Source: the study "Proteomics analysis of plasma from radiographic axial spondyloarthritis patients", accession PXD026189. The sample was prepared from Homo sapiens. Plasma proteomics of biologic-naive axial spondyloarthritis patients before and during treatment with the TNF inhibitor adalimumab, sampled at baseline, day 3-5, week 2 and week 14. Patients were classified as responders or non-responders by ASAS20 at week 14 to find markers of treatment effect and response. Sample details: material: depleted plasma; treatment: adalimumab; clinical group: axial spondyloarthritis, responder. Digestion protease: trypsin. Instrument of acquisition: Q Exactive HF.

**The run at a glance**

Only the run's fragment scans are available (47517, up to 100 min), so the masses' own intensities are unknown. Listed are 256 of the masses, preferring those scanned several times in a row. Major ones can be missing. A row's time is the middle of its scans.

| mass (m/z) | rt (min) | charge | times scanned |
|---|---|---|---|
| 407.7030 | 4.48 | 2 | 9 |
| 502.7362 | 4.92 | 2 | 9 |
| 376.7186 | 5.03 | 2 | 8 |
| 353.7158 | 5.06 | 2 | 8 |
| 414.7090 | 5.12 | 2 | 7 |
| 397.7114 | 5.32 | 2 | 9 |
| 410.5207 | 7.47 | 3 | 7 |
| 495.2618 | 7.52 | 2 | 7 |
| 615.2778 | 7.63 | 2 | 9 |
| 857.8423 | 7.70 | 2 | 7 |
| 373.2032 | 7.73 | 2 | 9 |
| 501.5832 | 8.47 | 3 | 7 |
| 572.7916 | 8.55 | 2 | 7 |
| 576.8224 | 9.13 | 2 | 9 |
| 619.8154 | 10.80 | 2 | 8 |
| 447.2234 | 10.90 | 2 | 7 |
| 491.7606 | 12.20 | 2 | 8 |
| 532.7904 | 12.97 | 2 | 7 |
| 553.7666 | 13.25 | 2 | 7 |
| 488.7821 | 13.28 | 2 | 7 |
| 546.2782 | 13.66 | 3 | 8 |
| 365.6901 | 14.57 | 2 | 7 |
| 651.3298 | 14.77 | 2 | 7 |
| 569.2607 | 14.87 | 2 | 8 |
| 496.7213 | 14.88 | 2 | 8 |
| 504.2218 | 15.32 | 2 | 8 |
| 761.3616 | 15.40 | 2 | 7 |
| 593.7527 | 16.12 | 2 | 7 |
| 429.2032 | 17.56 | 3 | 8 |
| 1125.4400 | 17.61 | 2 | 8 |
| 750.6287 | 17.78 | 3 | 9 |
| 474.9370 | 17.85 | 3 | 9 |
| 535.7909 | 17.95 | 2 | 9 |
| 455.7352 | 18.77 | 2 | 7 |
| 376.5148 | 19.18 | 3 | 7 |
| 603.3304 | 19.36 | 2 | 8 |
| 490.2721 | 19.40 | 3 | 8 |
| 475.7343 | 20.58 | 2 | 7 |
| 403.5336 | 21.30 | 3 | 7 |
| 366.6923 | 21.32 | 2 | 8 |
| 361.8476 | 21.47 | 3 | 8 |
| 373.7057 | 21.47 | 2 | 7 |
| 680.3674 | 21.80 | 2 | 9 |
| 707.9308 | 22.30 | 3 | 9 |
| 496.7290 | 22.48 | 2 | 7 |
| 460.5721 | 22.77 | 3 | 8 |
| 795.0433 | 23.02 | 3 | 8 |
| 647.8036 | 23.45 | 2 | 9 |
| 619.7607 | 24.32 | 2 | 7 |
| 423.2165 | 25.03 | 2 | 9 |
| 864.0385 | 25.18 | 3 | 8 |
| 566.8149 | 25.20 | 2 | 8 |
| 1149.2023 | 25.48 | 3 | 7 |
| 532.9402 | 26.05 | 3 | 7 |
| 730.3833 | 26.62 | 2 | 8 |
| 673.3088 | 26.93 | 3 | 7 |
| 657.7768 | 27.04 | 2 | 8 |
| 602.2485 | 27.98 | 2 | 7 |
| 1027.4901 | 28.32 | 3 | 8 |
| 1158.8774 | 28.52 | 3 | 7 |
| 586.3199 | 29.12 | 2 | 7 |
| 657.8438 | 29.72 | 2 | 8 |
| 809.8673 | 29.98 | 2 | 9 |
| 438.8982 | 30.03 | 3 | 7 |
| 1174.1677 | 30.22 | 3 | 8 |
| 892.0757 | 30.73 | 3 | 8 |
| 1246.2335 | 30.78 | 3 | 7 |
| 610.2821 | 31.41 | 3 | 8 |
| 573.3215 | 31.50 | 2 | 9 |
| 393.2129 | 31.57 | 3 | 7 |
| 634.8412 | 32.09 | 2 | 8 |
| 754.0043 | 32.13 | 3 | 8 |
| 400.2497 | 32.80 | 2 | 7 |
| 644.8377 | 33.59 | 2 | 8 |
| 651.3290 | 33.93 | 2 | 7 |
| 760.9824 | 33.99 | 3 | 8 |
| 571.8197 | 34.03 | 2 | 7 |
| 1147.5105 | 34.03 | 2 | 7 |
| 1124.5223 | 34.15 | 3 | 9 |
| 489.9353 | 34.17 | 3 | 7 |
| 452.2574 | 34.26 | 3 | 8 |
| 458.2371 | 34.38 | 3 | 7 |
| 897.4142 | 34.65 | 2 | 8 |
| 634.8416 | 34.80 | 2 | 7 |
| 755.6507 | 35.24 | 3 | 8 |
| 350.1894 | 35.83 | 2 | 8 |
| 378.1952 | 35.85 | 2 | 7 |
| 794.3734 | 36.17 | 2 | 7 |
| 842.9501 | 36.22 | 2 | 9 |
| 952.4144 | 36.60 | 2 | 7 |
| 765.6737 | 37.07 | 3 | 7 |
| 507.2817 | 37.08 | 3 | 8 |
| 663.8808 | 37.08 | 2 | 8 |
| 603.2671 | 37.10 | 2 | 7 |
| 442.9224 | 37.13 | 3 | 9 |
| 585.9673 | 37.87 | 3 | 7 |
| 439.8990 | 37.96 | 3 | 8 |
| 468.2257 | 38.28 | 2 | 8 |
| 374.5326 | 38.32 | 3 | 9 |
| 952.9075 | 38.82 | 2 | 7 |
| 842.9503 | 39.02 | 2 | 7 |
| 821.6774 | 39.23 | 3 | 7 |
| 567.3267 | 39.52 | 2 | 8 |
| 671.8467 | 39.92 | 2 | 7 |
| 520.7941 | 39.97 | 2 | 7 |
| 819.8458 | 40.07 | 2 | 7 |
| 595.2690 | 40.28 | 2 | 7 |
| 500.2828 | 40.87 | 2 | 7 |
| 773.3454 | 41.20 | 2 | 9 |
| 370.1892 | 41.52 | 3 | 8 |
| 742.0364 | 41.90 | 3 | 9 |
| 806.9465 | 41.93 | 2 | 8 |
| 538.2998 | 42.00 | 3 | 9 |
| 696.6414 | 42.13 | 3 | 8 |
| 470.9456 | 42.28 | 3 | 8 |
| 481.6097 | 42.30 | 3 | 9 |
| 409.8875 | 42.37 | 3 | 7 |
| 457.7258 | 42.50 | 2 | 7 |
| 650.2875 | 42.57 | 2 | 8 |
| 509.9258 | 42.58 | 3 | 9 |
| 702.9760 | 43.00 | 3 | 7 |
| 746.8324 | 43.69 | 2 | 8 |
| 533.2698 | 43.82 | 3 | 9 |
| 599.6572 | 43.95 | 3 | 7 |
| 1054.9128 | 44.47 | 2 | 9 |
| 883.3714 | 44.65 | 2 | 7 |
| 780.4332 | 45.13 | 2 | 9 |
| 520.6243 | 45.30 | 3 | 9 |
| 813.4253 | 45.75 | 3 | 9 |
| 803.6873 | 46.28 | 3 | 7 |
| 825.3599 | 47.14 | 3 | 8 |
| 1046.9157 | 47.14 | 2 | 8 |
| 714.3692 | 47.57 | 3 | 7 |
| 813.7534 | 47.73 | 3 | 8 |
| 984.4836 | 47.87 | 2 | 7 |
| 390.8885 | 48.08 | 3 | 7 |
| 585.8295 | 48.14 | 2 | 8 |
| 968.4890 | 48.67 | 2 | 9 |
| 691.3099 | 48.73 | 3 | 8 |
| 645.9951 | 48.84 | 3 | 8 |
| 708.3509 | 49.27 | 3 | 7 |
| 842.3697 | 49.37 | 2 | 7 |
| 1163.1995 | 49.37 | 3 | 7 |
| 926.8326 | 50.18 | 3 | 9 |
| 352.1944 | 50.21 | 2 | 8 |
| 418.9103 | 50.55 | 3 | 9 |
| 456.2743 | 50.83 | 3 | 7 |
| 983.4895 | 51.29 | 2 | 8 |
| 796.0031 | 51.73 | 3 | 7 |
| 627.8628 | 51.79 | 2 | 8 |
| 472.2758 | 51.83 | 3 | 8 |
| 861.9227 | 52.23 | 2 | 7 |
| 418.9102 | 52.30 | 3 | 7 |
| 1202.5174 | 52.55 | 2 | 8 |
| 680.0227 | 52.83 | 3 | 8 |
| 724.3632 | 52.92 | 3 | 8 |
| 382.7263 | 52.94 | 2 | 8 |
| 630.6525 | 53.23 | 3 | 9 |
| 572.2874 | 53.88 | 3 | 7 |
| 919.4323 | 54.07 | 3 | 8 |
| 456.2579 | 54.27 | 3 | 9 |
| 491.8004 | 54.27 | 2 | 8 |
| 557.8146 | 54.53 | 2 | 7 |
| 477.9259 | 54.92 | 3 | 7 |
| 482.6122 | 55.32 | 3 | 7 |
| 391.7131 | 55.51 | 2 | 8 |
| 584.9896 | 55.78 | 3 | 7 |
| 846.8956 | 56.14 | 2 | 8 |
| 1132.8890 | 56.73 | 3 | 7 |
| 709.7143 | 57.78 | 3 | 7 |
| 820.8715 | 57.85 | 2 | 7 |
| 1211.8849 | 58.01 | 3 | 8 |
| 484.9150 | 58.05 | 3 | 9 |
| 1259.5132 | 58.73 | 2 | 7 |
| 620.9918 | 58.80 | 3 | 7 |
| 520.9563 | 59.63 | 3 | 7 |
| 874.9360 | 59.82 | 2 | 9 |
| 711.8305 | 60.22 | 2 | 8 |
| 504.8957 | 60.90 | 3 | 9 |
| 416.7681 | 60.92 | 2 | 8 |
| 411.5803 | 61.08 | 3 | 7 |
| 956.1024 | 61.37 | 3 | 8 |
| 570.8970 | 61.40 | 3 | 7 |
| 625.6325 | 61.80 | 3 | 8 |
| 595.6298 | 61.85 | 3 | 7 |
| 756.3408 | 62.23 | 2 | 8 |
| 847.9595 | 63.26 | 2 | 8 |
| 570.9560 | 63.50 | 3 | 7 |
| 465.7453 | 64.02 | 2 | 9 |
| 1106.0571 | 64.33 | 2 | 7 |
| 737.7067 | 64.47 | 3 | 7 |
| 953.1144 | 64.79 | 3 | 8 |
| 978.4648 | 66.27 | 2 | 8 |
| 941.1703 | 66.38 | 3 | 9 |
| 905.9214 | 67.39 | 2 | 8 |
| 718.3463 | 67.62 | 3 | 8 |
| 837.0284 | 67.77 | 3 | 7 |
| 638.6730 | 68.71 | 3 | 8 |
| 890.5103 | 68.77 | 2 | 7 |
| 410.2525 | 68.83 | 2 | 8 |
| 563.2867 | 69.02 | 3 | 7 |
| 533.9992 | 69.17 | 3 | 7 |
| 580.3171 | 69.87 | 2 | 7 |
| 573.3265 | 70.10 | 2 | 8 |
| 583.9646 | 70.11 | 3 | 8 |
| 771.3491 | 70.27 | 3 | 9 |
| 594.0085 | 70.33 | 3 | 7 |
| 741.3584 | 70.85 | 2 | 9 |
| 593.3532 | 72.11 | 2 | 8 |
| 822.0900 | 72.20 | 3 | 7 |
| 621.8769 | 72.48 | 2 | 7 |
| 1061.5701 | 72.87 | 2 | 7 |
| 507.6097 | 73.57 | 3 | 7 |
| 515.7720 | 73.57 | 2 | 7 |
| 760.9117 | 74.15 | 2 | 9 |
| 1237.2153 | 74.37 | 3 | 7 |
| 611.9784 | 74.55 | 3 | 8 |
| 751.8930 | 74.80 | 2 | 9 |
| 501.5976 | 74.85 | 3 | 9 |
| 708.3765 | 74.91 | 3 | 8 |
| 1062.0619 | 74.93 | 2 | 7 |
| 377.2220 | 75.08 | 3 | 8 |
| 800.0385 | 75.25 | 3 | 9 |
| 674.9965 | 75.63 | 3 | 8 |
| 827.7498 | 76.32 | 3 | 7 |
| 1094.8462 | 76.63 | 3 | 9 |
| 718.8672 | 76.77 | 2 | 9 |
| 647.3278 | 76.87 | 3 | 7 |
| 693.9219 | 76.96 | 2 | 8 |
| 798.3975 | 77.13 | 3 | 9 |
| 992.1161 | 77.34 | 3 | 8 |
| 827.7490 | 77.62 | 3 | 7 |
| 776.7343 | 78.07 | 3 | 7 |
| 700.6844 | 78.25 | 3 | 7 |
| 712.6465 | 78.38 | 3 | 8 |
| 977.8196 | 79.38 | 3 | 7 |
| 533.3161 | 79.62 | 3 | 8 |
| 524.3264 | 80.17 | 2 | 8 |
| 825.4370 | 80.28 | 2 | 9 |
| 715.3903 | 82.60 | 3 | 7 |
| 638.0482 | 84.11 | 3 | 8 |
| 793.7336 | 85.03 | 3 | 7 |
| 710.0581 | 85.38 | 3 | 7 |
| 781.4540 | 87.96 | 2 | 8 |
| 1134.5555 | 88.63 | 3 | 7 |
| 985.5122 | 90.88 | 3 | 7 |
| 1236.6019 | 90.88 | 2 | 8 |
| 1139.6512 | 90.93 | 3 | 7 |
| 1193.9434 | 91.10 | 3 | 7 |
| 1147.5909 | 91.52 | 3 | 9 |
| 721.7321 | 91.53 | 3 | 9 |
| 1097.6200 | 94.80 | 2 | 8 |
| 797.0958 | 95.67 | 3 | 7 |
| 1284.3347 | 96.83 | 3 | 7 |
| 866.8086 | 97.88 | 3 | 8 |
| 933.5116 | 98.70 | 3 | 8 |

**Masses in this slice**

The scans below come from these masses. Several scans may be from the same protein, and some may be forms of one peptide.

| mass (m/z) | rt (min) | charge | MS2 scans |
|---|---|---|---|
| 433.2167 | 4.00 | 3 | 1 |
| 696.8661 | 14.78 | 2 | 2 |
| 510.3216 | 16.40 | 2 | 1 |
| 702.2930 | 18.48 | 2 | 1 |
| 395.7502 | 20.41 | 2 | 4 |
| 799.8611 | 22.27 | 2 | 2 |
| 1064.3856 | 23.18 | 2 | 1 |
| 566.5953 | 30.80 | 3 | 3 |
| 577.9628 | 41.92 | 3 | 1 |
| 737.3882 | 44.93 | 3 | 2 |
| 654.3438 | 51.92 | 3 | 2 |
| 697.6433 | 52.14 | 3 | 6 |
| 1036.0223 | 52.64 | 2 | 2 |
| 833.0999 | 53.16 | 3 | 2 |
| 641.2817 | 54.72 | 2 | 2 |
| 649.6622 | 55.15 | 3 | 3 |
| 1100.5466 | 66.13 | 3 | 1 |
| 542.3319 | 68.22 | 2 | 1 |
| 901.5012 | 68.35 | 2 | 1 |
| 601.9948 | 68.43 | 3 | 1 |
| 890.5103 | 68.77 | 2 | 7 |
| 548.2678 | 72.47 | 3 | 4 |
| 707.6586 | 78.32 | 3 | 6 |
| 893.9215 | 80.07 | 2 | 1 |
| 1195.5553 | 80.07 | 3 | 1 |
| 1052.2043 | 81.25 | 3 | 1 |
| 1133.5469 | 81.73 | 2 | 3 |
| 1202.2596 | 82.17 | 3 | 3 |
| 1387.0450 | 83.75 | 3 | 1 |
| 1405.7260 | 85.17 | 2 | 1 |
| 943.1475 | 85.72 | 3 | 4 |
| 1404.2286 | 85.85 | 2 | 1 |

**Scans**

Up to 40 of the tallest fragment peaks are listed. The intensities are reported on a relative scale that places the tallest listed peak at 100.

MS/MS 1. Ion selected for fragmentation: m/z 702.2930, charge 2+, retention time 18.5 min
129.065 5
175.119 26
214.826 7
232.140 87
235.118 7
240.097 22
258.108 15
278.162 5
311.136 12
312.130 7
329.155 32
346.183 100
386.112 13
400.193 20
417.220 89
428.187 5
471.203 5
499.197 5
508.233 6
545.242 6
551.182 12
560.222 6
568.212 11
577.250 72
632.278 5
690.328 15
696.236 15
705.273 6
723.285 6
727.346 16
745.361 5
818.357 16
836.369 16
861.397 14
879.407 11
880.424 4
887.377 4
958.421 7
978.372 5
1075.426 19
Peptide: EQAPHC[Carbamidomethyl]IC[Trioxidation]ANGR, 0.90
Protein: Alpha-2-macroglobulin (A2M, P01023)
Labelled peaks: 175.119 -> y1, 232.140 -> y2, 346.183 -> y3, 417.220 -> y4, 568.212 -> y5, 258.108 -> b2, 723.285 -> b6, 836.369 -> b7, 329.155 -> y3-NH3, 400.193 -> y4-NH3, 551.182 -> y5-NH3, 240.097 -> b2-H2O, 311.136 -> b3-H2O, 545.242 -> b5-H2O, 705.273 -> b6-H2O, 818.357 -> b7-H2O, 235.118 -> int(PH), 508.233 -> int(PHC[Carbamidomethyl]I)

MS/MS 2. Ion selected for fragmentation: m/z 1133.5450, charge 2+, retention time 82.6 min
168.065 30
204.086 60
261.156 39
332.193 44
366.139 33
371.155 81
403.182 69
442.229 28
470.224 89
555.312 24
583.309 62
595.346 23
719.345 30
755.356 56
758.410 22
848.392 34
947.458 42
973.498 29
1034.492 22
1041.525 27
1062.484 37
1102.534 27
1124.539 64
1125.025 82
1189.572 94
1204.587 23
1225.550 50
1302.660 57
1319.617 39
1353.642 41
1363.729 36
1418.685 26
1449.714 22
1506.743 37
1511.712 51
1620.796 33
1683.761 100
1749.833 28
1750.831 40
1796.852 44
Peptide: PTGDVIGDSAKYDVENC[Carbamidomethyl]LANK, 0.90
Protein: Alpha-2-macroglobulin (A2M, P01023)
Labelled peaks: 261.156 -> y2, 332.193 -> y3, 719.345 -> y6, 848.392 -> y7, 947.458 -> y8, 1062.484 -> y9, 1225.550 -> y10, 1353.642 -> y11, 1511.712 -> y13, 1683.761 -> y15, 1796.852 -> y16, 1034.492 -> y19++, 371.155 -> b4, 470.224 -> b5, 583.309 -> b6, 755.356 -> b8, 1041.525 -> b11, 1204.587 -> b12, 1319.617 -> b13, 1418.685 -> b14, 442.229 -> a5, 555.312 -> a6, 1124.539 -> precursor-H2O++, 1125.025 -> precursor-NH3++

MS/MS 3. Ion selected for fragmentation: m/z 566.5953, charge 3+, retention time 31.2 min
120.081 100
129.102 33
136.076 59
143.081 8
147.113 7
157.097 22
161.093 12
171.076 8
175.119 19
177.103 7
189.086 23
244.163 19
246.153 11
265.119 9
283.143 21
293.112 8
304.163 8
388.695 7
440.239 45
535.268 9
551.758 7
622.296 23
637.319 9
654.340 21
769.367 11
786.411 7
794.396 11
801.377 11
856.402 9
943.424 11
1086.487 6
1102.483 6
Peptide: VGFYESDVM[Oxidation]GR[Deamidated]GHAR, 0.90
Protein: Alpha-2-macroglobulin (A2M, P01023)
Labelled peaks: 175.119 -> y1, 246.153 -> y2, 440.239 -> y4, 654.340 -> y6, 801.377 -> y7, 551.758 -> y10++, 157.097 -> b2, 304.163 -> b3, 637.319 -> y6-NH3, 129.102 -> a2, 265.119 -> int(YE-CO), 293.112 -> int(YE), 120.081 -> immonium F, 136.076 -> immonium Y

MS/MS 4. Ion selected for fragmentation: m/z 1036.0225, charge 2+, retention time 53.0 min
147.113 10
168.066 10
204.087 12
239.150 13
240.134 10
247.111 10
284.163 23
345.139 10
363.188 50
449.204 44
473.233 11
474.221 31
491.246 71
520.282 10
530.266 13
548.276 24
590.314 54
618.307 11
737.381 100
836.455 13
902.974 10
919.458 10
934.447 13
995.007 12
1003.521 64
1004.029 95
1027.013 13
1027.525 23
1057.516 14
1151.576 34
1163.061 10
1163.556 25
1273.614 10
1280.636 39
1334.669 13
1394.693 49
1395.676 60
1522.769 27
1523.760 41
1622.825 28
Peptide: TTVM[Oxidation]VKN[Deamidated]EDSLVFVQTDK, 0.85; alternatively TTVM[Oxidation]VKNEDSLVFVQTDK at M+1, 0.05
Deamidation and a 13C precursor both add about 1 Da.
Protein: Alpha-2-macroglobulin (A2M, P01023)
Labelled peaks (top candidate): 147.113 -> y1, 363.188 -> y3, 491.246 -> y4, 590.314 -> y5, 737.381 -> y6, 836.455 -> y7, 1280.636 -> y11, 1395.676 -> y12, 1523.760 -> y13, 1622.825 -> y14, 449.204 -> b4, 548.276 -> b5, 1334.669 -> b12, 473.233 -> y4-H2O, 474.221 -> y4-NH3, 284.163 -> b3-H2O, 530.266 -> b5-H2O, 520.282 -> a5, 1027.013 -> precursor-H2O++, 247.111 -> int(VM[Oxidation]), 345.139 -> int(QTD)

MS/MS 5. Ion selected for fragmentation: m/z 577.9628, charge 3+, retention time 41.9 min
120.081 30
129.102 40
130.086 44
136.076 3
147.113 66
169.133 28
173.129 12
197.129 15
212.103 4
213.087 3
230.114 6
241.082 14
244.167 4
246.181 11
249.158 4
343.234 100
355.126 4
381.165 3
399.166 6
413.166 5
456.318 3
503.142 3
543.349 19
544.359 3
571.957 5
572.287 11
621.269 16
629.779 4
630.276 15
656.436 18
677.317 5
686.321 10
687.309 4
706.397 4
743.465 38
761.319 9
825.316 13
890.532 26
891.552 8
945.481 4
Peptide: QEDM[Oxidation]KGHFSISIPVK, 0.99
Protein: Alpha-2-macroglobulin (A2M, P01023)
Labelled peaks: 147.113 -> y1, 246.181 -> y2, 343.234 -> y3, 456.318 -> y4, 543.349 -> y5, 656.436 -> y6, 743.465 -> y7, 890.532 -> y8, 129.102 -> y1-H2O, 130.086 -> y1-NH3, 241.082 -> b2-NH3, 355.126 -> b3-H2O, 503.142 -> b4-NH3, 825.316 -> b7-NH3, 413.166 -> b7-NH3++, 629.779 -> b11-H2O++, 630.276 -> b11-NH3++, 686.321 -> b12-H2O++, 230.114 -> a2, 571.957 -> precursor-H2O+++, 572.287 -> precursor-NH3+++, 169.133 -> int(PV-CO), 197.129 -> int(PV), 120.081 -> immonium F

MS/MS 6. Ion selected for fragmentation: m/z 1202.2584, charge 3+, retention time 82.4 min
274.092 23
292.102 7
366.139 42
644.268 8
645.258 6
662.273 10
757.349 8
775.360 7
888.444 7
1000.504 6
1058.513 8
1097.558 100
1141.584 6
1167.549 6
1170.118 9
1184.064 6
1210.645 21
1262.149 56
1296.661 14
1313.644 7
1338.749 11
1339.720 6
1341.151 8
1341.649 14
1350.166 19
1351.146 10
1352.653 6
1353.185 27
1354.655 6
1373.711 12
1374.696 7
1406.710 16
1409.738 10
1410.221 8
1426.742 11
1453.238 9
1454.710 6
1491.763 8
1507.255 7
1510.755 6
Peptide: ETTFNSLLC[Carbamidomethyl]P[Oxidation]SGGEVSEELSLKLPPNVVEESAR, 0.35
Protein: Alpha-2-macroglobulin (A2M, P01023), if the peptide is right
Labelled peaks: 1000.504 -> y9, 1097.558 -> y10, 1210.645 -> y11, 1338.749 -> y12, 1141.584 -> y21++, 1170.118 -> y22++, 1350.166 -> y25++, 1406.710 -> y26++, 1341.151 -> y25-H2O++, 1341.649 -> y25-NH3++, 1454.710 -> y27-NH3++, 662.273 -> b6-H2O, 775.360 -> b7-H2O, 888.444 -> b8-H2O

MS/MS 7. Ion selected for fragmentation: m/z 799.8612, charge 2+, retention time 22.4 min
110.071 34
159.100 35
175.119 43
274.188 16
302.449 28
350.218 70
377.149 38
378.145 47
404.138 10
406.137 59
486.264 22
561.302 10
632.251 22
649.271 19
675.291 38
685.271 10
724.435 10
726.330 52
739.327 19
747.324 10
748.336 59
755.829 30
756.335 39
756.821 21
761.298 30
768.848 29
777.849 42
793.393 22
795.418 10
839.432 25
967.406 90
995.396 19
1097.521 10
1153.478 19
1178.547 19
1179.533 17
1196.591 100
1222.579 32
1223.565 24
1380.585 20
Peptide: LVHVEEPHTETVR and an iron(III) ion in place of three protons (+52.911 Da), position not fixed by the fragments, 0.40
Protein: Alpha-2-macroglobulin (A2M, P01023), if the peptide is right
Labelled peaks: 175.119 -> y1, 274.188 -> y2, 839.432 -> y7, 350.218 -> b3, 486.264 -> y4-H2O, 685.271 -> y11-NH3++, 110.071 -> immonium H

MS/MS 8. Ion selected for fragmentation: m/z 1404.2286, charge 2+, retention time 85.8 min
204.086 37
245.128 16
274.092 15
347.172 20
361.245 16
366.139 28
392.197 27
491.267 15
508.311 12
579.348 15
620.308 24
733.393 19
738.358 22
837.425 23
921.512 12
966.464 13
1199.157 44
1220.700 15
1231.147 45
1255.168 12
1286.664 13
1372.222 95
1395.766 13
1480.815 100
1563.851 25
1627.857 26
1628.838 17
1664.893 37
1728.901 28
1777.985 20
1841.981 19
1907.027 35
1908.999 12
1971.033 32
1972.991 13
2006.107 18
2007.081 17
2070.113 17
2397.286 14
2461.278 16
Peptide: AFQPFFVELTM[Oxidation]PYSVIRGEAFTLK, 0.99
Protein: Alpha-2-macroglobulin (A2M, P01023)
Labelled peaks: 361.245 -> y3, 508.311 -> y4, 579.348 -> y5, 921.512 -> y8, 1220.700 -> y11, 1480.815 -> y13, 1627.857 -> y14, 1728.901 -> y15, 1841.981 -> y16, 1971.033 -> y17, 2070.113 -> y18, 2461.278 -> y21, 1231.147 -> y21++, 347.172 -> b3, 738.358 -> b6, 837.425 -> b7, 966.464 -> b8, 1563.851 -> y14-CH4SO, 1664.893 -> y15-CH4SO, 1777.985 -> y16-CH4SO, 1907.027 -> y17-CH4SO, 2006.107 -> y18-CH4SO, 2397.286 -> y21-CH4SO, 1286.664 -> y22-NH3++, 1372.222 -> precursor-CH4SO++, 245.128 -> int(PF), 392.197 -> int(PFF), 491.267 -> int(PFFV), 620.308 -> int(PFFVE), 733.393 -> int(PFFVEL)

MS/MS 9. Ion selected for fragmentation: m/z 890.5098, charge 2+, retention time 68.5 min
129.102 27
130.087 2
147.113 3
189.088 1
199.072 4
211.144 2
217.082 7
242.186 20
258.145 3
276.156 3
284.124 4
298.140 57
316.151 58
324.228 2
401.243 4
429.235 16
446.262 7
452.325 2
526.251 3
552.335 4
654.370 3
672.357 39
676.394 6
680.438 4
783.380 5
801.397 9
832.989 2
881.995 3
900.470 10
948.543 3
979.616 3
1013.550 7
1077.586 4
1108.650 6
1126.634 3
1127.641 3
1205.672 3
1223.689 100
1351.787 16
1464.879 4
Peptide: DTVIKPLLVEPEGLEK, 0.99
Protein: Alpha-2-macroglobulin (A2M, P01023)
Labelled peaks: 147.113 -> y1, 276.156 -> y2, 446.262 -> y4, 672.357 -> y6, 801.397 -> y7, 900.470 -> y8, 1013.550 -> y9, 1126.634 -> y10, 1223.689 -> y11, 1351.787 -> y12, 676.394 -> y12++, 1464.879 -> y13, 832.989 -> y15++, 217.082 -> b2, 316.151 -> b3, 429.235 -> b4, 979.616 -> b9, 1108.650 -> b10, 129.102 -> y1-H2O, 130.087 -> y1-NH3, 258.145 -> y2-H2O, 783.380 -> y7-H2O, 1205.672 -> y11-H2O, 199.072 -> b2-H2O, 298.140 -> b3-H2O, 189.088 -> a2, 401.243 -> a4, 881.995 -> precursor-NH3++, 211.144 -> int(PL), 242.186 -> int(IK), 284.124 -> int(PEG), 324.228 -> int(PLL), 452.325 -> int(IKPL), 526.251 -> int(PEGLE), 1127.641 -> y10 iso1

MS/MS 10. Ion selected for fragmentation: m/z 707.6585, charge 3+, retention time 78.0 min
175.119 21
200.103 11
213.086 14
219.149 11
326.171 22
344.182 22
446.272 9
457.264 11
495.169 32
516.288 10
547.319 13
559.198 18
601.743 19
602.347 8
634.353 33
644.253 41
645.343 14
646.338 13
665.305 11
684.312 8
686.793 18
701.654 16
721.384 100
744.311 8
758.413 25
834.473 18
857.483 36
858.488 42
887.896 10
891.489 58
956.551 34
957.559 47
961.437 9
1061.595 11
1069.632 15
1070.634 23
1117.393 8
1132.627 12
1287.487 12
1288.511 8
Peptide: AGAFC[Carbamidomethyl]LSEDAGLGISSTASLR with a calcium ion in place of two protons (+37.947 Da); the site is not settled, 0.90
Protein: Alpha-2-macroglobulin (A2M, P01023) (or a close relative)
Labelled peaks: 175.119 -> y1, 446.272 -> y4, 547.319 -> y5, 634.353 -> y6, 721.384 -> y7, 834.473 -> y8, 891.489 -> y9, 1061.595 -> y11, 1132.627 -> y12, 887.896 -> y17++, 961.437 -> y18++, 200.103 -> b3, 1117.393 -> b11, 1287.487 -> b13, 701.654 -> precursor-H2O+++

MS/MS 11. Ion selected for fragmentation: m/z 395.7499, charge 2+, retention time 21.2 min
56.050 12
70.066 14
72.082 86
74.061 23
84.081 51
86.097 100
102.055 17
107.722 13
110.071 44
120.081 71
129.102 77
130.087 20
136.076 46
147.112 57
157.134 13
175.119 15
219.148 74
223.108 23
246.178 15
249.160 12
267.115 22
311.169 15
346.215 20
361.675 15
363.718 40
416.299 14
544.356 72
Peptide: no peptide assigned

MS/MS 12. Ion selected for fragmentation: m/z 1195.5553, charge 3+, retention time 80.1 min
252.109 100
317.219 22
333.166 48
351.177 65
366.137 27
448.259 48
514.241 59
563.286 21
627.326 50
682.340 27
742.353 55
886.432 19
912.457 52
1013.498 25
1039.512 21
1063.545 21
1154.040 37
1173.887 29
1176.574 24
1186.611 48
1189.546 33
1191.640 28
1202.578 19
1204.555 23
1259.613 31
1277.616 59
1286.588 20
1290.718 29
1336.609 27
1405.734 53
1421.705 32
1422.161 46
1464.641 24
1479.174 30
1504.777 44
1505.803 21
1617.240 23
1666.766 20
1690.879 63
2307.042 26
Peptide: HNVYIN[Deamidated]GITYTPVSSTNEKDM[Oxidation]YSFLEDMGLK at M+1, 0.90
Protein: Alpha-2-macroglobulin (A2M, P01023)
Labelled peaks: 317.219 -> y3, 448.259 -> y4, 563.286 -> y5, 1039.512 -> y9, 1202.578 -> y10, 1464.641 -> y12, 2307.042 -> y20, 1154.040 -> y20++, 1204.555 -> y21++, 1336.609 -> y23++, 1479.174 -> y26++, 1617.240 -> y28++, 252.109 -> b2, 351.177 -> b3, 514.241 -> b4, 627.326 -> b5, 742.353 -> b6, 912.457 -> b8, 1013.498 -> b9, 1176.574 -> b10, 1277.616 -> b11, 333.166 -> b3-H2O, 1259.613 -> b11-H2O, 1173.887 -> precursor-CH4SO+++, 1189.546 -> precursor-NH3+++

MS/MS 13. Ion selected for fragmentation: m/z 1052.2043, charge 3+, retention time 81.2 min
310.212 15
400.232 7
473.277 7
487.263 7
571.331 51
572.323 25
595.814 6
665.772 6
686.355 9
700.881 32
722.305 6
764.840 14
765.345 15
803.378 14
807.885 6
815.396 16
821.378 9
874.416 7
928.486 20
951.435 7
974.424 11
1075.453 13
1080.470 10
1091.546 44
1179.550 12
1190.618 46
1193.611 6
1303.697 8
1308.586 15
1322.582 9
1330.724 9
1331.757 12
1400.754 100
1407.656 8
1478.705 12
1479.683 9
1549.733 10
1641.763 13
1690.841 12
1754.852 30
Peptide: VVSM[Oxidation]DENFHPLNELIPLVYIQ[Deamidated]DPKGNR, 0.85
Protein: Alpha-2-macroglobulin (A2M, P01023)
Labelled peaks: 571.331 -> y5, 686.355 -> y6, 815.396 -> y7, 928.486 -> y8, 1091.546 -> y9, 1190.618 -> y10, 595.814 -> y10++, 1303.697 -> y11, 1400.754 -> y12, 700.881 -> y12++, 1075.453 -> b9, 764.840 -> b13++, 1641.763 -> b14, 821.378 -> b14++, 1754.852 -> b15, 1690.841 -> b15-CH4SO, 310.212 -> int(PLV), 473.277 -> int(PLVY), 765.345 -> b13++ iso1

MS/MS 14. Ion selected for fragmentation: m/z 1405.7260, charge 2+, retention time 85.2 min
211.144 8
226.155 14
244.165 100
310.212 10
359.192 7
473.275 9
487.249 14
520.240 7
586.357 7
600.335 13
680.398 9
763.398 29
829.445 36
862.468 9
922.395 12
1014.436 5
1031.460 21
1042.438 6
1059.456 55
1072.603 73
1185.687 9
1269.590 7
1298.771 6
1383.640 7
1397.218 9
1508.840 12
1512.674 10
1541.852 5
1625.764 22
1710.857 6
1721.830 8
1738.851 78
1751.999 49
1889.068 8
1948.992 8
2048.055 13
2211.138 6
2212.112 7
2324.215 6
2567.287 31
Peptide: VVSMDENFHPLNELIPLVYIQDPK, 0.99
Protein: Alpha-2-macroglobulin (A2M, P01023)
Labelled peaks: 244.165 -> y2, 359.192 -> y3, 487.249 -> y4, 600.335 -> y5, 763.398 -> y6, 862.468 -> y7, 1072.603 -> y9, 1185.687 -> y10, 1298.771 -> y11, 1541.852 -> y13, 1751.999 -> y15, 1889.068 -> y16, 922.395 -> b8, 1059.456 -> b9, 1269.590 -> b11, 1383.640 -> b12, 1512.674 -> b13, 1625.764 -> b14, 1738.851 -> b15, 1948.992 -> b17, 2048.055 -> b18, 2211.138 -> b19, 2324.215 -> b20, 2567.287 -> b22, 226.155 -> y2-H2O, 1042.438 -> b9-NH3, 1721.830 -> b15-NH3, 1031.460 -> a9, 1710.857 -> a15, 1397.218 -> precursor-NH3++, 211.144 -> int(PL), 310.212 -> int(PLV), 473.275 -> int(PLVY), 520.240 -> int(YIQD), 586.357 -> int(PLVYI), 680.398 -> int(PLNELI)

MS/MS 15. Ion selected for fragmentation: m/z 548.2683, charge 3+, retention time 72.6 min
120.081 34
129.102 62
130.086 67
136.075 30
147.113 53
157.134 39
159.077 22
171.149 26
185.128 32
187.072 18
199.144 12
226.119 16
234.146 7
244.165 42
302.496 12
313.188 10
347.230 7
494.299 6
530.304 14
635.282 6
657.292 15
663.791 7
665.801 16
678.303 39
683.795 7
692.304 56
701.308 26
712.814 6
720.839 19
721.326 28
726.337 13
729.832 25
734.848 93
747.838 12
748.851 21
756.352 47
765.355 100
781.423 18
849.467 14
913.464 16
Peptide: IAQWQSFQLEGGLK + a calcium ion in place of two protons (+37.947 Da) (site open), 0.30
Protein: Alpha-2-macroglobulin (A2M, P01023), if the peptide is right
Labelled peaks: 147.113 -> y1, 665.801 -> y11++, 729.832 -> y12++, 765.355 -> y13++, 185.128 -> b2, 313.188 -> b3, 129.102 -> y1-H2O, 130.086 -> y1-NH3, 657.292 -> y11-NH3++, 720.839 -> y12-H2O++, 721.326 -> y12-NH3++, 756.352 -> y13-H2O++, 157.134 -> a2, 120.081 -> immonium F

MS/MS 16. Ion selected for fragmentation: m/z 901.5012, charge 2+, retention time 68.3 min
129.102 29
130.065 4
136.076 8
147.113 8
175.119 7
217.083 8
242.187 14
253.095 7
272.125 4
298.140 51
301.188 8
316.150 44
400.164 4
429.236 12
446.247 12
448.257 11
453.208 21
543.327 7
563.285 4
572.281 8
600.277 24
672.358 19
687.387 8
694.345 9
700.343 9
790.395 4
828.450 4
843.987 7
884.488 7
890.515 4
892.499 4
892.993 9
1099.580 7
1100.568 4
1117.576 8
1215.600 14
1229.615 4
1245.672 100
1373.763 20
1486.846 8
Compared with scan 9, the neutral mass is about 21.98 Da heavier. Recurring here: scan 9's b2, b3, b4 and y1. Shifted by that mass, divided by the ion's charge: scan 9's y2 to 298.140, y6 to 694.345, y11 to 1245.672, y12 to 1373.763, y12++ to 687.387.
Peptide: DTVIKPLLVEPEGLEK + a sodium ion in place of a proton (+21.982 Da) (site open), 0.90
Protein: Alpha-2-macroglobulin (A2M, P01023)
Labelled peaks: 147.113 -> y1, 298.140 -> y2, 694.345 -> y6, 1245.672 -> y11, 1373.763 -> y12, 687.387 -> y12++, 1486.846 -> y13, 843.987 -> y15++, 217.083 -> b2, 316.150 -> b3, 429.236 -> b4, 828.450 -> b15++, 129.102 -> y1-H2O, 892.499 -> precursor-H2O++, 892.993 -> precursor-NH3++, 242.187 -> int(IK)

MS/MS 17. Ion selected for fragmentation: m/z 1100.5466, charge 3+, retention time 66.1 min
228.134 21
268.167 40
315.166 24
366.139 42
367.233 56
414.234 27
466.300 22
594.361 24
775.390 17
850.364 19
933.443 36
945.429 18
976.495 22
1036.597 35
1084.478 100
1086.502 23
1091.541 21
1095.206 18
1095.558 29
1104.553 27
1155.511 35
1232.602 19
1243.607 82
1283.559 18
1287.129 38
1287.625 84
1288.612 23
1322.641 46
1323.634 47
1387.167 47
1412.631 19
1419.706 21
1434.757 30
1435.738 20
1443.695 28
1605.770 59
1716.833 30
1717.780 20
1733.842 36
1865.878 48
Peptide: not identified

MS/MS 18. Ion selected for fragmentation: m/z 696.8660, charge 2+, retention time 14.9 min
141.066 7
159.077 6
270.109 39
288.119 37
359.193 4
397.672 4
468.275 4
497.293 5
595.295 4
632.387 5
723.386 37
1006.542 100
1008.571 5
Peptide: GTEVPSVPEHGRK, 0.90
Protein: Alpha-2-macroglobulin (A2M, P01023)
Labelled peaks: 497.293 -> y4, 723.386 -> y6, 1006.542 -> y9, 159.077 -> b2, 288.119 -> b3, 141.066 -> b2-H2O, 270.109 -> b3-H2O

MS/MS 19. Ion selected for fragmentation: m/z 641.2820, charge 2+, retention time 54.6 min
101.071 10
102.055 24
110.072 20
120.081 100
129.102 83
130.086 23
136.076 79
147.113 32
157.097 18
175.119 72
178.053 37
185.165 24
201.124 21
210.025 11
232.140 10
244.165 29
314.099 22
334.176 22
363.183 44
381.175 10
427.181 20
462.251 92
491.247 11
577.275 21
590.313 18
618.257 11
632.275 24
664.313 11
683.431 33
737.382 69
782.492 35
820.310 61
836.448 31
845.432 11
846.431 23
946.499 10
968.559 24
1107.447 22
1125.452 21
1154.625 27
Peptide: VGFYESDVMGR with a sodium ion in place of a proton (+21.982 Da); the site is not settled, 0.90
Protein: Alpha-2-macroglobulin (A2M, P01023)
Labelled peaks: 175.119 -> y1, 232.140 -> y2, 363.183 -> y3, 462.251 -> y4, 577.275 -> y5, 664.313 -> y6, 1125.452 -> y9, 157.097 -> b2, 618.257 -> b5, 820.310 -> b7, 1107.447 -> b10, 129.102 -> a2, 632.275 -> precursor-H2O++, 120.081 -> immonium F, 136.076 -> immonium Y

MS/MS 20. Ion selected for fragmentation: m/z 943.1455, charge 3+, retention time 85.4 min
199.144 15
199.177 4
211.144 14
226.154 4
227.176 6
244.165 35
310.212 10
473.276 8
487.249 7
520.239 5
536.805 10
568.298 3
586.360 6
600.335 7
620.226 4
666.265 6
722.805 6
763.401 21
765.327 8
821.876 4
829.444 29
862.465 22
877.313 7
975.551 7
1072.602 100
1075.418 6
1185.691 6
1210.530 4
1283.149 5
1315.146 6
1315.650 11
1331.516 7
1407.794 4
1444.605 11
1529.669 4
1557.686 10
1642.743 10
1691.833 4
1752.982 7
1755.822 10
Against scan 14, this peptide measures about 16.98 Da heavier. Shared peaks include that scan's y2, y4, y5, y6, y7, y9 and y10. Shifted by that mass: that scan's b13 to 1529.669, b14 to 1642.743, b15 to 1755.822.
Peptide: VVSM[Oxidation]DENFHPLN[Deamidated]ELIPLVYIQDPK, 0.75; alternatively VVSM[Oxidation]DEN[Deamidated]FHPLNELIPLVYIQDPK, 0.05
Positional isomers that this scan does not fully resolve.
Protein: Alpha-2-macroglobulin (A2M, P01023), if the peptide is right
Labelled peaks (top candidate): 244.165 -> y2, 487.249 -> y4, 600.335 -> y5, 763.401 -> y6, 862.465 -> y7, 975.551 -> y8, 1072.602 -> y9, 536.805 -> y9++, 1185.691 -> y10, 1752.982 -> y15, 1315.146 -> y22++, 199.144 -> b2, 1529.669 -> b13, 765.327 -> b13++, 1642.743 -> b14, 821.876 -> b14++, 1755.822 -> b15, 226.154 -> y2-H2O, 1283.149 -> y22-CH4SO++, 1691.833 -> b15-CH4SO, 211.144 -> int(PL), 227.176 -> int(LI), 310.212 -> int(PLV), 473.276 -> int(PLVY), 520.239 -> int(YIQD), 568.298 -> int(PLN[Deamidated]EL), 586.360 -> int(PLVYI), 1315.650 -> y22++ iso1

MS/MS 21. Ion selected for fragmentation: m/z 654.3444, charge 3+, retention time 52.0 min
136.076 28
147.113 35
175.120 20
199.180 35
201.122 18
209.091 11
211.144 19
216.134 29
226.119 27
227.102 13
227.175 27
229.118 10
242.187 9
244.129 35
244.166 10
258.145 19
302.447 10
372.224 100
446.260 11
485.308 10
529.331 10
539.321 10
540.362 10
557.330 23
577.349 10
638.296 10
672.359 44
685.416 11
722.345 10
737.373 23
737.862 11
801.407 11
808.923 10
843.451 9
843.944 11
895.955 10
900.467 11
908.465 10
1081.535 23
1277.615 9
Peptide: none found

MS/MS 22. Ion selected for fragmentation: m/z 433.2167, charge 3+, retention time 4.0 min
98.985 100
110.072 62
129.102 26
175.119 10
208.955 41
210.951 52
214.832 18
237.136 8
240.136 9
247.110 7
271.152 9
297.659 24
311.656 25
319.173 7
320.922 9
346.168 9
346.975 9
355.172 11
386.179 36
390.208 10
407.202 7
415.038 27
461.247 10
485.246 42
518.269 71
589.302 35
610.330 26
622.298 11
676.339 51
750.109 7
Peptide: NRN[Deamidated]VHSAGAAGSR, 0.85; alternatively N[Deamidated]RNVHSAGAAGSR, 0.10
Positional isomers that this scan does not fully resolve.
Protein: Isoform 2 of Inter-alpha-trypsin inhibitor heavy chain H4 (ITIH4, Q14624-2) (or a close relative)
Labelled peaks (top candidate): 175.119 -> y1, 319.173 -> y3, 390.208 -> y4, 461.247 -> y5, 518.269 -> y6, 589.302 -> y7, 676.339 -> y8, 407.202 -> y9++, 271.152 -> b2, 386.179 -> b3, 485.246 -> b4, 622.298 -> b5, 311.656 -> b5++, 355.172 -> b6++, 346.168 -> b6-H2O++, 237.136 -> int(VH), 110.072 -> immonium H

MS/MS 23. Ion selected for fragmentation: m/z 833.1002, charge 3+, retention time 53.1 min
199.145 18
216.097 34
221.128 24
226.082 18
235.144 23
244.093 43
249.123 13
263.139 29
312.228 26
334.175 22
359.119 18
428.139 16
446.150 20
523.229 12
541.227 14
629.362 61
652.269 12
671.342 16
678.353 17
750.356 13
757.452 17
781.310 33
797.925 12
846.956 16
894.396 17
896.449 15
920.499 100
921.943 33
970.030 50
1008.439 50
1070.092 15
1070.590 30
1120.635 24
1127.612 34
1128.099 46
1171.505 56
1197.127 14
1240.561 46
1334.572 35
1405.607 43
Peptide: NEDSLVFVQ[Deamidated]TDKSIYKPGQTVK, 0.80
Protein: Alpha-2-macroglobulin (A2M, P01023), if the peptide is right
Labelled peaks: 629.362 -> y6, 757.452 -> y7, 1120.635 -> y10, 846.956 -> y15++, 920.499 -> y16++, 970.030 -> y17++, 1070.092 -> y19++, 1127.612 -> y20++, 244.093 -> b2, 359.119 -> b3, 446.150 -> b4, 226.082 -> b2-H2O, 428.139 -> b4-H2O, 541.227 -> b5-H2O, 216.097 -> a2, 1070.590 -> y19++ iso1

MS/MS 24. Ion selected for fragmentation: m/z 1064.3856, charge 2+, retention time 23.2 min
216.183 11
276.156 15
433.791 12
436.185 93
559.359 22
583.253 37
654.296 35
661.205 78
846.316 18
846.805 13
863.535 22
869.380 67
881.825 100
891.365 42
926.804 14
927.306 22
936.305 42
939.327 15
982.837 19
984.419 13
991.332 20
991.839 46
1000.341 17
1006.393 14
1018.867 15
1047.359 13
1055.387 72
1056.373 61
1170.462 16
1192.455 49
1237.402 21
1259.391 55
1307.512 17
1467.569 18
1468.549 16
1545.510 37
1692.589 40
Peptide: no reliable match

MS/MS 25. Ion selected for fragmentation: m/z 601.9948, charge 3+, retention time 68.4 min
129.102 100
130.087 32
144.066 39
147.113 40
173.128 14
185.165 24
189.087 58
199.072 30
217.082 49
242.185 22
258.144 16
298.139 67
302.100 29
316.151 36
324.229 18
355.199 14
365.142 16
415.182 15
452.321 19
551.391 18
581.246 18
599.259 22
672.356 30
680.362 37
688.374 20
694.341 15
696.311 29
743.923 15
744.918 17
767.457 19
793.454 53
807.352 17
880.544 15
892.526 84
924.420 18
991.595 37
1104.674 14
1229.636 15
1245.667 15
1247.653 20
Relative to scan 9, this peptide measures about 23.96 Da heavier. The peaks in common include that scan's b2, b3 and y1. Moved by the same mass, divided by the ion's charge: that scan's y6 to 696.311, y8 to 924.420, y11 to 1247.653, y12++ to 688.374.
Peptide: DTVIKPLLVEPEGLEK and an aluminium ion in place of three protons (+23.958 Da), position not fixed by the fragments, 0.90
Protein: Alpha-2-macroglobulin (A2M, P01023)
Labelled peaks: 147.113 -> y1, 599.259 -> y5, 696.311 -> y6, 924.420 -> y8, 1247.653 -> y11, 688.374 -> y12++, 744.918 -> y13++, 217.082 -> b2, 316.151 -> b3, 767.457 -> b7, 880.544 -> b8, 129.102 -> y1-H2O, 130.087 -> y1-NH3, 258.144 -> y2-H2O, 581.246 -> y5-H2O, 807.352 -> y7-H2O, 1229.636 -> y11-H2O, 199.072 -> b2-H2O, 298.139 -> b3-H2O, 189.087 -> a2, 242.185 -> int(IK), 324.229 -> int(PLL), 452.321 -> int(IKPL)

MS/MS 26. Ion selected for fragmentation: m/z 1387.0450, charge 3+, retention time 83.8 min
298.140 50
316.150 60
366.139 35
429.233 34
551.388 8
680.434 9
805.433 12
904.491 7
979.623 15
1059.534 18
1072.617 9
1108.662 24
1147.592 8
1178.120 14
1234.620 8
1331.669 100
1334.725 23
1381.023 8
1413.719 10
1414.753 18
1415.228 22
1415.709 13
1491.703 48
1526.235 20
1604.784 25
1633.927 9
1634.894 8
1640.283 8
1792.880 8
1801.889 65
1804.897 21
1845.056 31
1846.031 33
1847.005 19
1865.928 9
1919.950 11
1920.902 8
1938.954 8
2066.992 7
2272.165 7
Compared with scan 9, the neutral mass is about 2379.11 Da heavier. The peaks in common include that scan's b3, b4, b9 and b10. Moved by the same mass, divided by the ion's charge: scan 9's y12++ to 1865.928 (y34++ here).
Peptide: DTVIKPLLVEPEGLEKETTFN[Deamidated]SLLC[Carbamidomethyl]PSGGEVSEELSLK, 0.85
Protein: Alpha-2-macroglobulin (A2M, P01023)
Labelled peaks: 805.433 -> y7, 904.491 -> y8, 1147.592 -> y11, 1234.620 -> y12, 1331.669 -> y13, 1491.703 -> y14, 1604.784 -> y15, 1804.897 -> y17, 1919.950 -> y18, 2066.992 -> y19, 1526.235 -> y28++, 1640.283 -> y30++, 1801.889 -> y33++, 1865.928 -> y34++, 316.150 -> b3, 429.233 -> b4, 979.623 -> b9, 1108.662 -> b10, 1633.927 -> b15, 1178.120 -> b21++, 1334.725 -> b24++, 1414.753 -> b25++, 1792.880 -> y33-H2O++, 298.140 -> b3-H2O, 1381.023 -> precursor-H2O+++

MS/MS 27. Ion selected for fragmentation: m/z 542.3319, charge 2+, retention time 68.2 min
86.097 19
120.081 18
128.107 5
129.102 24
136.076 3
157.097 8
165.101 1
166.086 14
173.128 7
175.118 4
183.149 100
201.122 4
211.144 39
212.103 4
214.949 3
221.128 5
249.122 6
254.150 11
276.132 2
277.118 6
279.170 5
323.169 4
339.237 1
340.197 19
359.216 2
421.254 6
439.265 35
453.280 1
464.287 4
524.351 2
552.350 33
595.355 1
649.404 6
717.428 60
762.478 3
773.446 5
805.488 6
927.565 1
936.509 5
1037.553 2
Peptide: GVPIPNKVIF, 0.99
Protein: Alpha-2-macroglobulin (A2M, P01023)
Labelled peaks: 166.086 -> y1, 279.170 -> y2, 717.428 -> y6, 359.216 -> y6++, 927.565 -> y8, 157.097 -> b2, 254.150 -> b3, 464.287 -> b5, 805.488 -> b8, 129.102 -> a2, 340.197 -> int(PNK), 439.265 -> int(PNKV), 453.280 -> int(IPNK), 552.350 -> int(PNKVI), 649.404 -> int(PIPNKV), 86.097 -> immonium L/I, 120.081 -> immonium F

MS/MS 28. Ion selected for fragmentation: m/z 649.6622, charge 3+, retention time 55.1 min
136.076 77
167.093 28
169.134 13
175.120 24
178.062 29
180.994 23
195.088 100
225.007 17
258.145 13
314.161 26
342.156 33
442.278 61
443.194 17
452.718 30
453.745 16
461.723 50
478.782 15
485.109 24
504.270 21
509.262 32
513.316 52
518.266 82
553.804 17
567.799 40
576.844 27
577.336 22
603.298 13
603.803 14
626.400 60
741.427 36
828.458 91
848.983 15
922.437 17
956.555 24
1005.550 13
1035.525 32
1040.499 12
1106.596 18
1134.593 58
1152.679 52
Peptide: not identified

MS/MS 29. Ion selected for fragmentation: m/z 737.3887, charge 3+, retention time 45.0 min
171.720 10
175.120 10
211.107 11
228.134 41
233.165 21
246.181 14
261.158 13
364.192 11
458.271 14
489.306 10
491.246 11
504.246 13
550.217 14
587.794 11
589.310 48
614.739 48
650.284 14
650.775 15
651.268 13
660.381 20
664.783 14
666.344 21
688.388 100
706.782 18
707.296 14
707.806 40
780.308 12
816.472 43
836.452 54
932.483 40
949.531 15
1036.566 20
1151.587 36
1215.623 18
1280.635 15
Against scan 4, this peptide measures about 139.11 Da heavier. Recurring here: that scan's y4, y7 and y11.
Peptide: RTTVMVKNEDSLVFVQTDK, 0.99
Protein: Alpha-2-macroglobulin (A2M, P01023)
Labelled peaks: 491.246 -> y4, 836.452 -> y7, 949.531 -> y8, 1036.566 -> y9, 1151.587 -> y10, 1280.635 -> y11, 458.271 -> b4, 589.310 -> b5, 688.388 -> b6, 816.472 -> b7, 587.794 -> b10++, 660.381 -> a6, 228.134 -> int(VQ)

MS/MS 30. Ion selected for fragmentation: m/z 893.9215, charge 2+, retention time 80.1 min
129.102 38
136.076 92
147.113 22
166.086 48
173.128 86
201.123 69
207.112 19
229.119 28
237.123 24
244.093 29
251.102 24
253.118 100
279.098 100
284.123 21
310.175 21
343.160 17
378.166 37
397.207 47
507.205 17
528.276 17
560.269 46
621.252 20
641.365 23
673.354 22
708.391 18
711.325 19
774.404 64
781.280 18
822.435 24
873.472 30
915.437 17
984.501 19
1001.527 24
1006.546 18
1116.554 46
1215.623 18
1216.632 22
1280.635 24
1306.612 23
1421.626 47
Peptide: YDVENC[Carbamidomethyl]LANKVDLSF, 0.99
Protein: Alpha-2-macroglobulin (A2M, P01023)
Labelled peaks: 166.086 -> y1, 253.118 -> y2, 708.391 -> y6, 822.435 -> y7, 1006.546 -> y9, 1280.635 -> y11, 279.098 -> b2, 378.166 -> b3, 507.205 -> b4, 621.252 -> b5, 781.280 -> b6, 1306.612 -> b11, 1421.626 -> b12, 711.325 -> b12++, 251.102 -> a2, 173.128 -> int(LS-CO), 201.123 -> int(LS), 229.119 -> int(VE), 244.093 -> int(EN), 343.160 -> int(VEN), 136.076 -> immonium Y

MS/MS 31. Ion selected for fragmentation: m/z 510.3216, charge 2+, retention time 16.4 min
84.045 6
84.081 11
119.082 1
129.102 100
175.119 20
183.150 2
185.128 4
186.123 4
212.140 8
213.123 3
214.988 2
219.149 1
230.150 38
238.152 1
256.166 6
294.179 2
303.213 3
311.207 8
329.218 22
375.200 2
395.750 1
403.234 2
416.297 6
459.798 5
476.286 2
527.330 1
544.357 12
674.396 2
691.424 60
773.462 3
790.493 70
Peptide: TKVFQLKR, 0.99
Protein: Alpha-2-macroglobulin (A2M, P01023)
Labelled peaks: 175.119 -> y1, 303.213 -> y2, 416.297 -> y3, 544.357 -> y4, 691.424 -> y5, 790.493 -> y6, 395.750 -> y6++, 459.798 -> y7++, 230.150 -> b2, 329.218 -> b3, 476.286 -> b4, 527.330 -> y4-NH3, 674.396 -> y5-NH3, 773.462 -> y6-NH3, 212.140 -> b2-H2O, 213.123 -> b2-NH3, 311.207 -> b3-H2O, 375.200 -> int(VFQ), 84.045 -> immonium Q-NH3, 84.081 -> immonium K-NH3

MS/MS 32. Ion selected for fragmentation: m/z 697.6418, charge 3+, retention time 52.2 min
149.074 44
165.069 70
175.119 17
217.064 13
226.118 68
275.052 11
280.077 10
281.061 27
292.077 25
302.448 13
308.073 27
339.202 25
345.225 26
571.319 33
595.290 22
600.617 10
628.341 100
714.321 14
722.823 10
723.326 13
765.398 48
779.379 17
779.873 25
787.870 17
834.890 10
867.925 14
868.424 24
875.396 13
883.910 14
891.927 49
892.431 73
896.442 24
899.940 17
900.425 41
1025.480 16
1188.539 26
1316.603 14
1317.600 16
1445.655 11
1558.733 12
Peptide: M[Oxidation]C[Carbamidomethyl]PQLQ[Deamidated]QYEMHGPEGLR, 0.45; alternatively MC[Carbamidomethyl]P[Oxidation]QLQ[Deamidated]QYEMHGPEGLR, 0.25; alternatively M[Oxidation]C[Carbamidomethyl]PQLQQ[Deamidated]YEMHGPEGLR, 0.25
Positional isomers that this scan does not fully resolve.
Protein: Alpha-2-macroglobulin (A2M, P01023)
Labelled peaks (top candidate): 175.119 -> y1, 345.225 -> y3, 571.319 -> y5, 628.341 -> y6, 765.398 -> y7, 896.442 -> y8, 1025.480 -> y9, 1188.539 -> y10, 1316.603 -> y11, 1445.655 -> y12, 723.326 -> y12++, 1558.733 -> y13, 779.873 -> y13++, 892.431 -> y15++, 595.290 -> y15+++, 308.073 -> b2, 714.321 -> y12-H2O++, 834.890 -> y14-H2O++, 883.910 -> y15-NH3++, 280.077 -> a2, 226.118 -> int(PQ), 339.202 -> int(PQL), 1317.600 -> y11 iso1

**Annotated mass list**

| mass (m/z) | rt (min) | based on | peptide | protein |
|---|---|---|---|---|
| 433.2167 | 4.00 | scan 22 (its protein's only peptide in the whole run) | NRN[Deamidated]VHSAGAAGSR (site uncertain) | ITIH4 (or a close relative) (rests on one peptide) |
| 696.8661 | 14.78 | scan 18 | GTEVPSVPEHGRK | A2M |
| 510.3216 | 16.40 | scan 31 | TKVFQLKR | A2M |
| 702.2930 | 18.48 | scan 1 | EQAPHC[Carbamidomethyl]IC[Trioxidation]ANGR | A2M |
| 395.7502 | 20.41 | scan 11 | unknown | - |
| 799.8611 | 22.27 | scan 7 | LVHVEEPHTETVR plus an iron(III) ion in place of three protons (+52.911 Da), site not determined (only a guess) | A2M, if the peptide is right |
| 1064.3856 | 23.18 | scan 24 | unknown | - |
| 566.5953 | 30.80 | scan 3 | VGFYESDVM[Oxidation]GR[Deamidated]GHAR | A2M |
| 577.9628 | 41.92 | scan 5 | QEDM[Oxidation]KGHFSISIPVK | A2M |
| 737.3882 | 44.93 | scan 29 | RTTVMVKNEDSLVFVQTDK | A2M |
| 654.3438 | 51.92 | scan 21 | unknown | - |
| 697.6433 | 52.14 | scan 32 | M[Oxidation]C[Carbamidomethyl]PQLQ[Deamidated]QYEMHGPEGLR (site uncertain) | A2M |
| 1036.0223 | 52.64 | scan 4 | TTVM[Oxidation]VKN[Deamidated]EDSLVFVQTDK | A2M |
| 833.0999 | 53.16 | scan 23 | NEDSLVFVQ[Deamidated]TDKSIYKPGQTVK (uncertain) | A2M, if the peptide is right |
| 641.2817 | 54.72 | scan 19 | VGFYESDVMGR with a sodium ion in place of a proton (+21.982 Da) (unlocalised) | A2M |
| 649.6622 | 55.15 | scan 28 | unknown | - |
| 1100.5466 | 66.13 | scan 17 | unknown | - |
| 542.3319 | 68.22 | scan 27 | GVPIPNKVIF | A2M |
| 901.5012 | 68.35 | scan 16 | DTVIKPLLVEPEGLEK plus a sodium ion in place of a proton (+21.982 Da), site not determined | A2M |
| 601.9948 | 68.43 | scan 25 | DTVIKPLLVEPEGLEK + an aluminium ion in place of three protons (+23.958 Da) (site open) | A2M |
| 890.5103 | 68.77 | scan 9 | DTVIKPLLVEPEGLEK | A2M |
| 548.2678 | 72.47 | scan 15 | IAQWQSFQLEGGLK + a calcium ion in place of two protons (+37.947 Da) (site open) (only a guess) | A2M, if the peptide is right |
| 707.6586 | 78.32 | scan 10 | AGAFC[Carbamidomethyl]LSEDAGLGISSTASLR with a calcium ion in place of two protons (+37.947 Da); the site is not settled | A2M (or a close relative) |
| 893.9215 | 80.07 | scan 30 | YDVENC[Carbamidomethyl]LANKVDLSF | A2M |
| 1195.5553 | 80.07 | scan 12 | HNVYIN[Deamidated]GITYTPVSSTNEKDM[Oxidation]YSFLEDMGLK at M+1 | A2M |
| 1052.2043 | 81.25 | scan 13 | VVSM[Oxidation]DENFHPLNELIPLVYIQ[Deamidated]DPKGNR | A2M |
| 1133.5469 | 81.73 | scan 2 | PTGDVIGDSAKYDVENC[Carbamidomethyl]LANK | A2M |
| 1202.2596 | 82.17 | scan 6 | ETTFNSLLC[Carbamidomethyl]P[Oxidation]SGGEVSEELSLKLPPNVVEESAR (only a guess) | A2M, if the peptide is right |
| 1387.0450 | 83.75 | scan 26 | DTVIKPLLVEPEGLEKETTFN[Deamidated]SLLC[Carbamidomethyl]PSGGEVSEELSLK | A2M |
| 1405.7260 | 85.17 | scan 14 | VVSMDENFHPLNELIPLVYIQDPK | A2M |
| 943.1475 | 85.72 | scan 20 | VVSM[Oxidation]DENFHPLN[Deamidated]ELIPLVYIQDPK (uncertain) | A2M, if the peptide is right |
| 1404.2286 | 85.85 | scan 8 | AFQPFFVELTM[Oxidation]PYSVIRGEAFTLK | A2M |

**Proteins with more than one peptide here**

- Scans 1, 2, 3, 4, 5, 8, 9, 10, 12, 13, 14, 16, 18, 19, 25, 26, 27, 29, 30, 31 and 32: 19 peptides of Alpha-2-macroglobulin (A2M, P01023). These scans cover residues 117-135, 148-174, 306-313, 376-385, 517-531, 547-572, 646-676, 688-719, 767-811, 842-853 and 884-934 of its 1474 residues. 1 of the peptides could also come from a close relative. Scans 6, 7, 15, 20 and 23 may belong here too.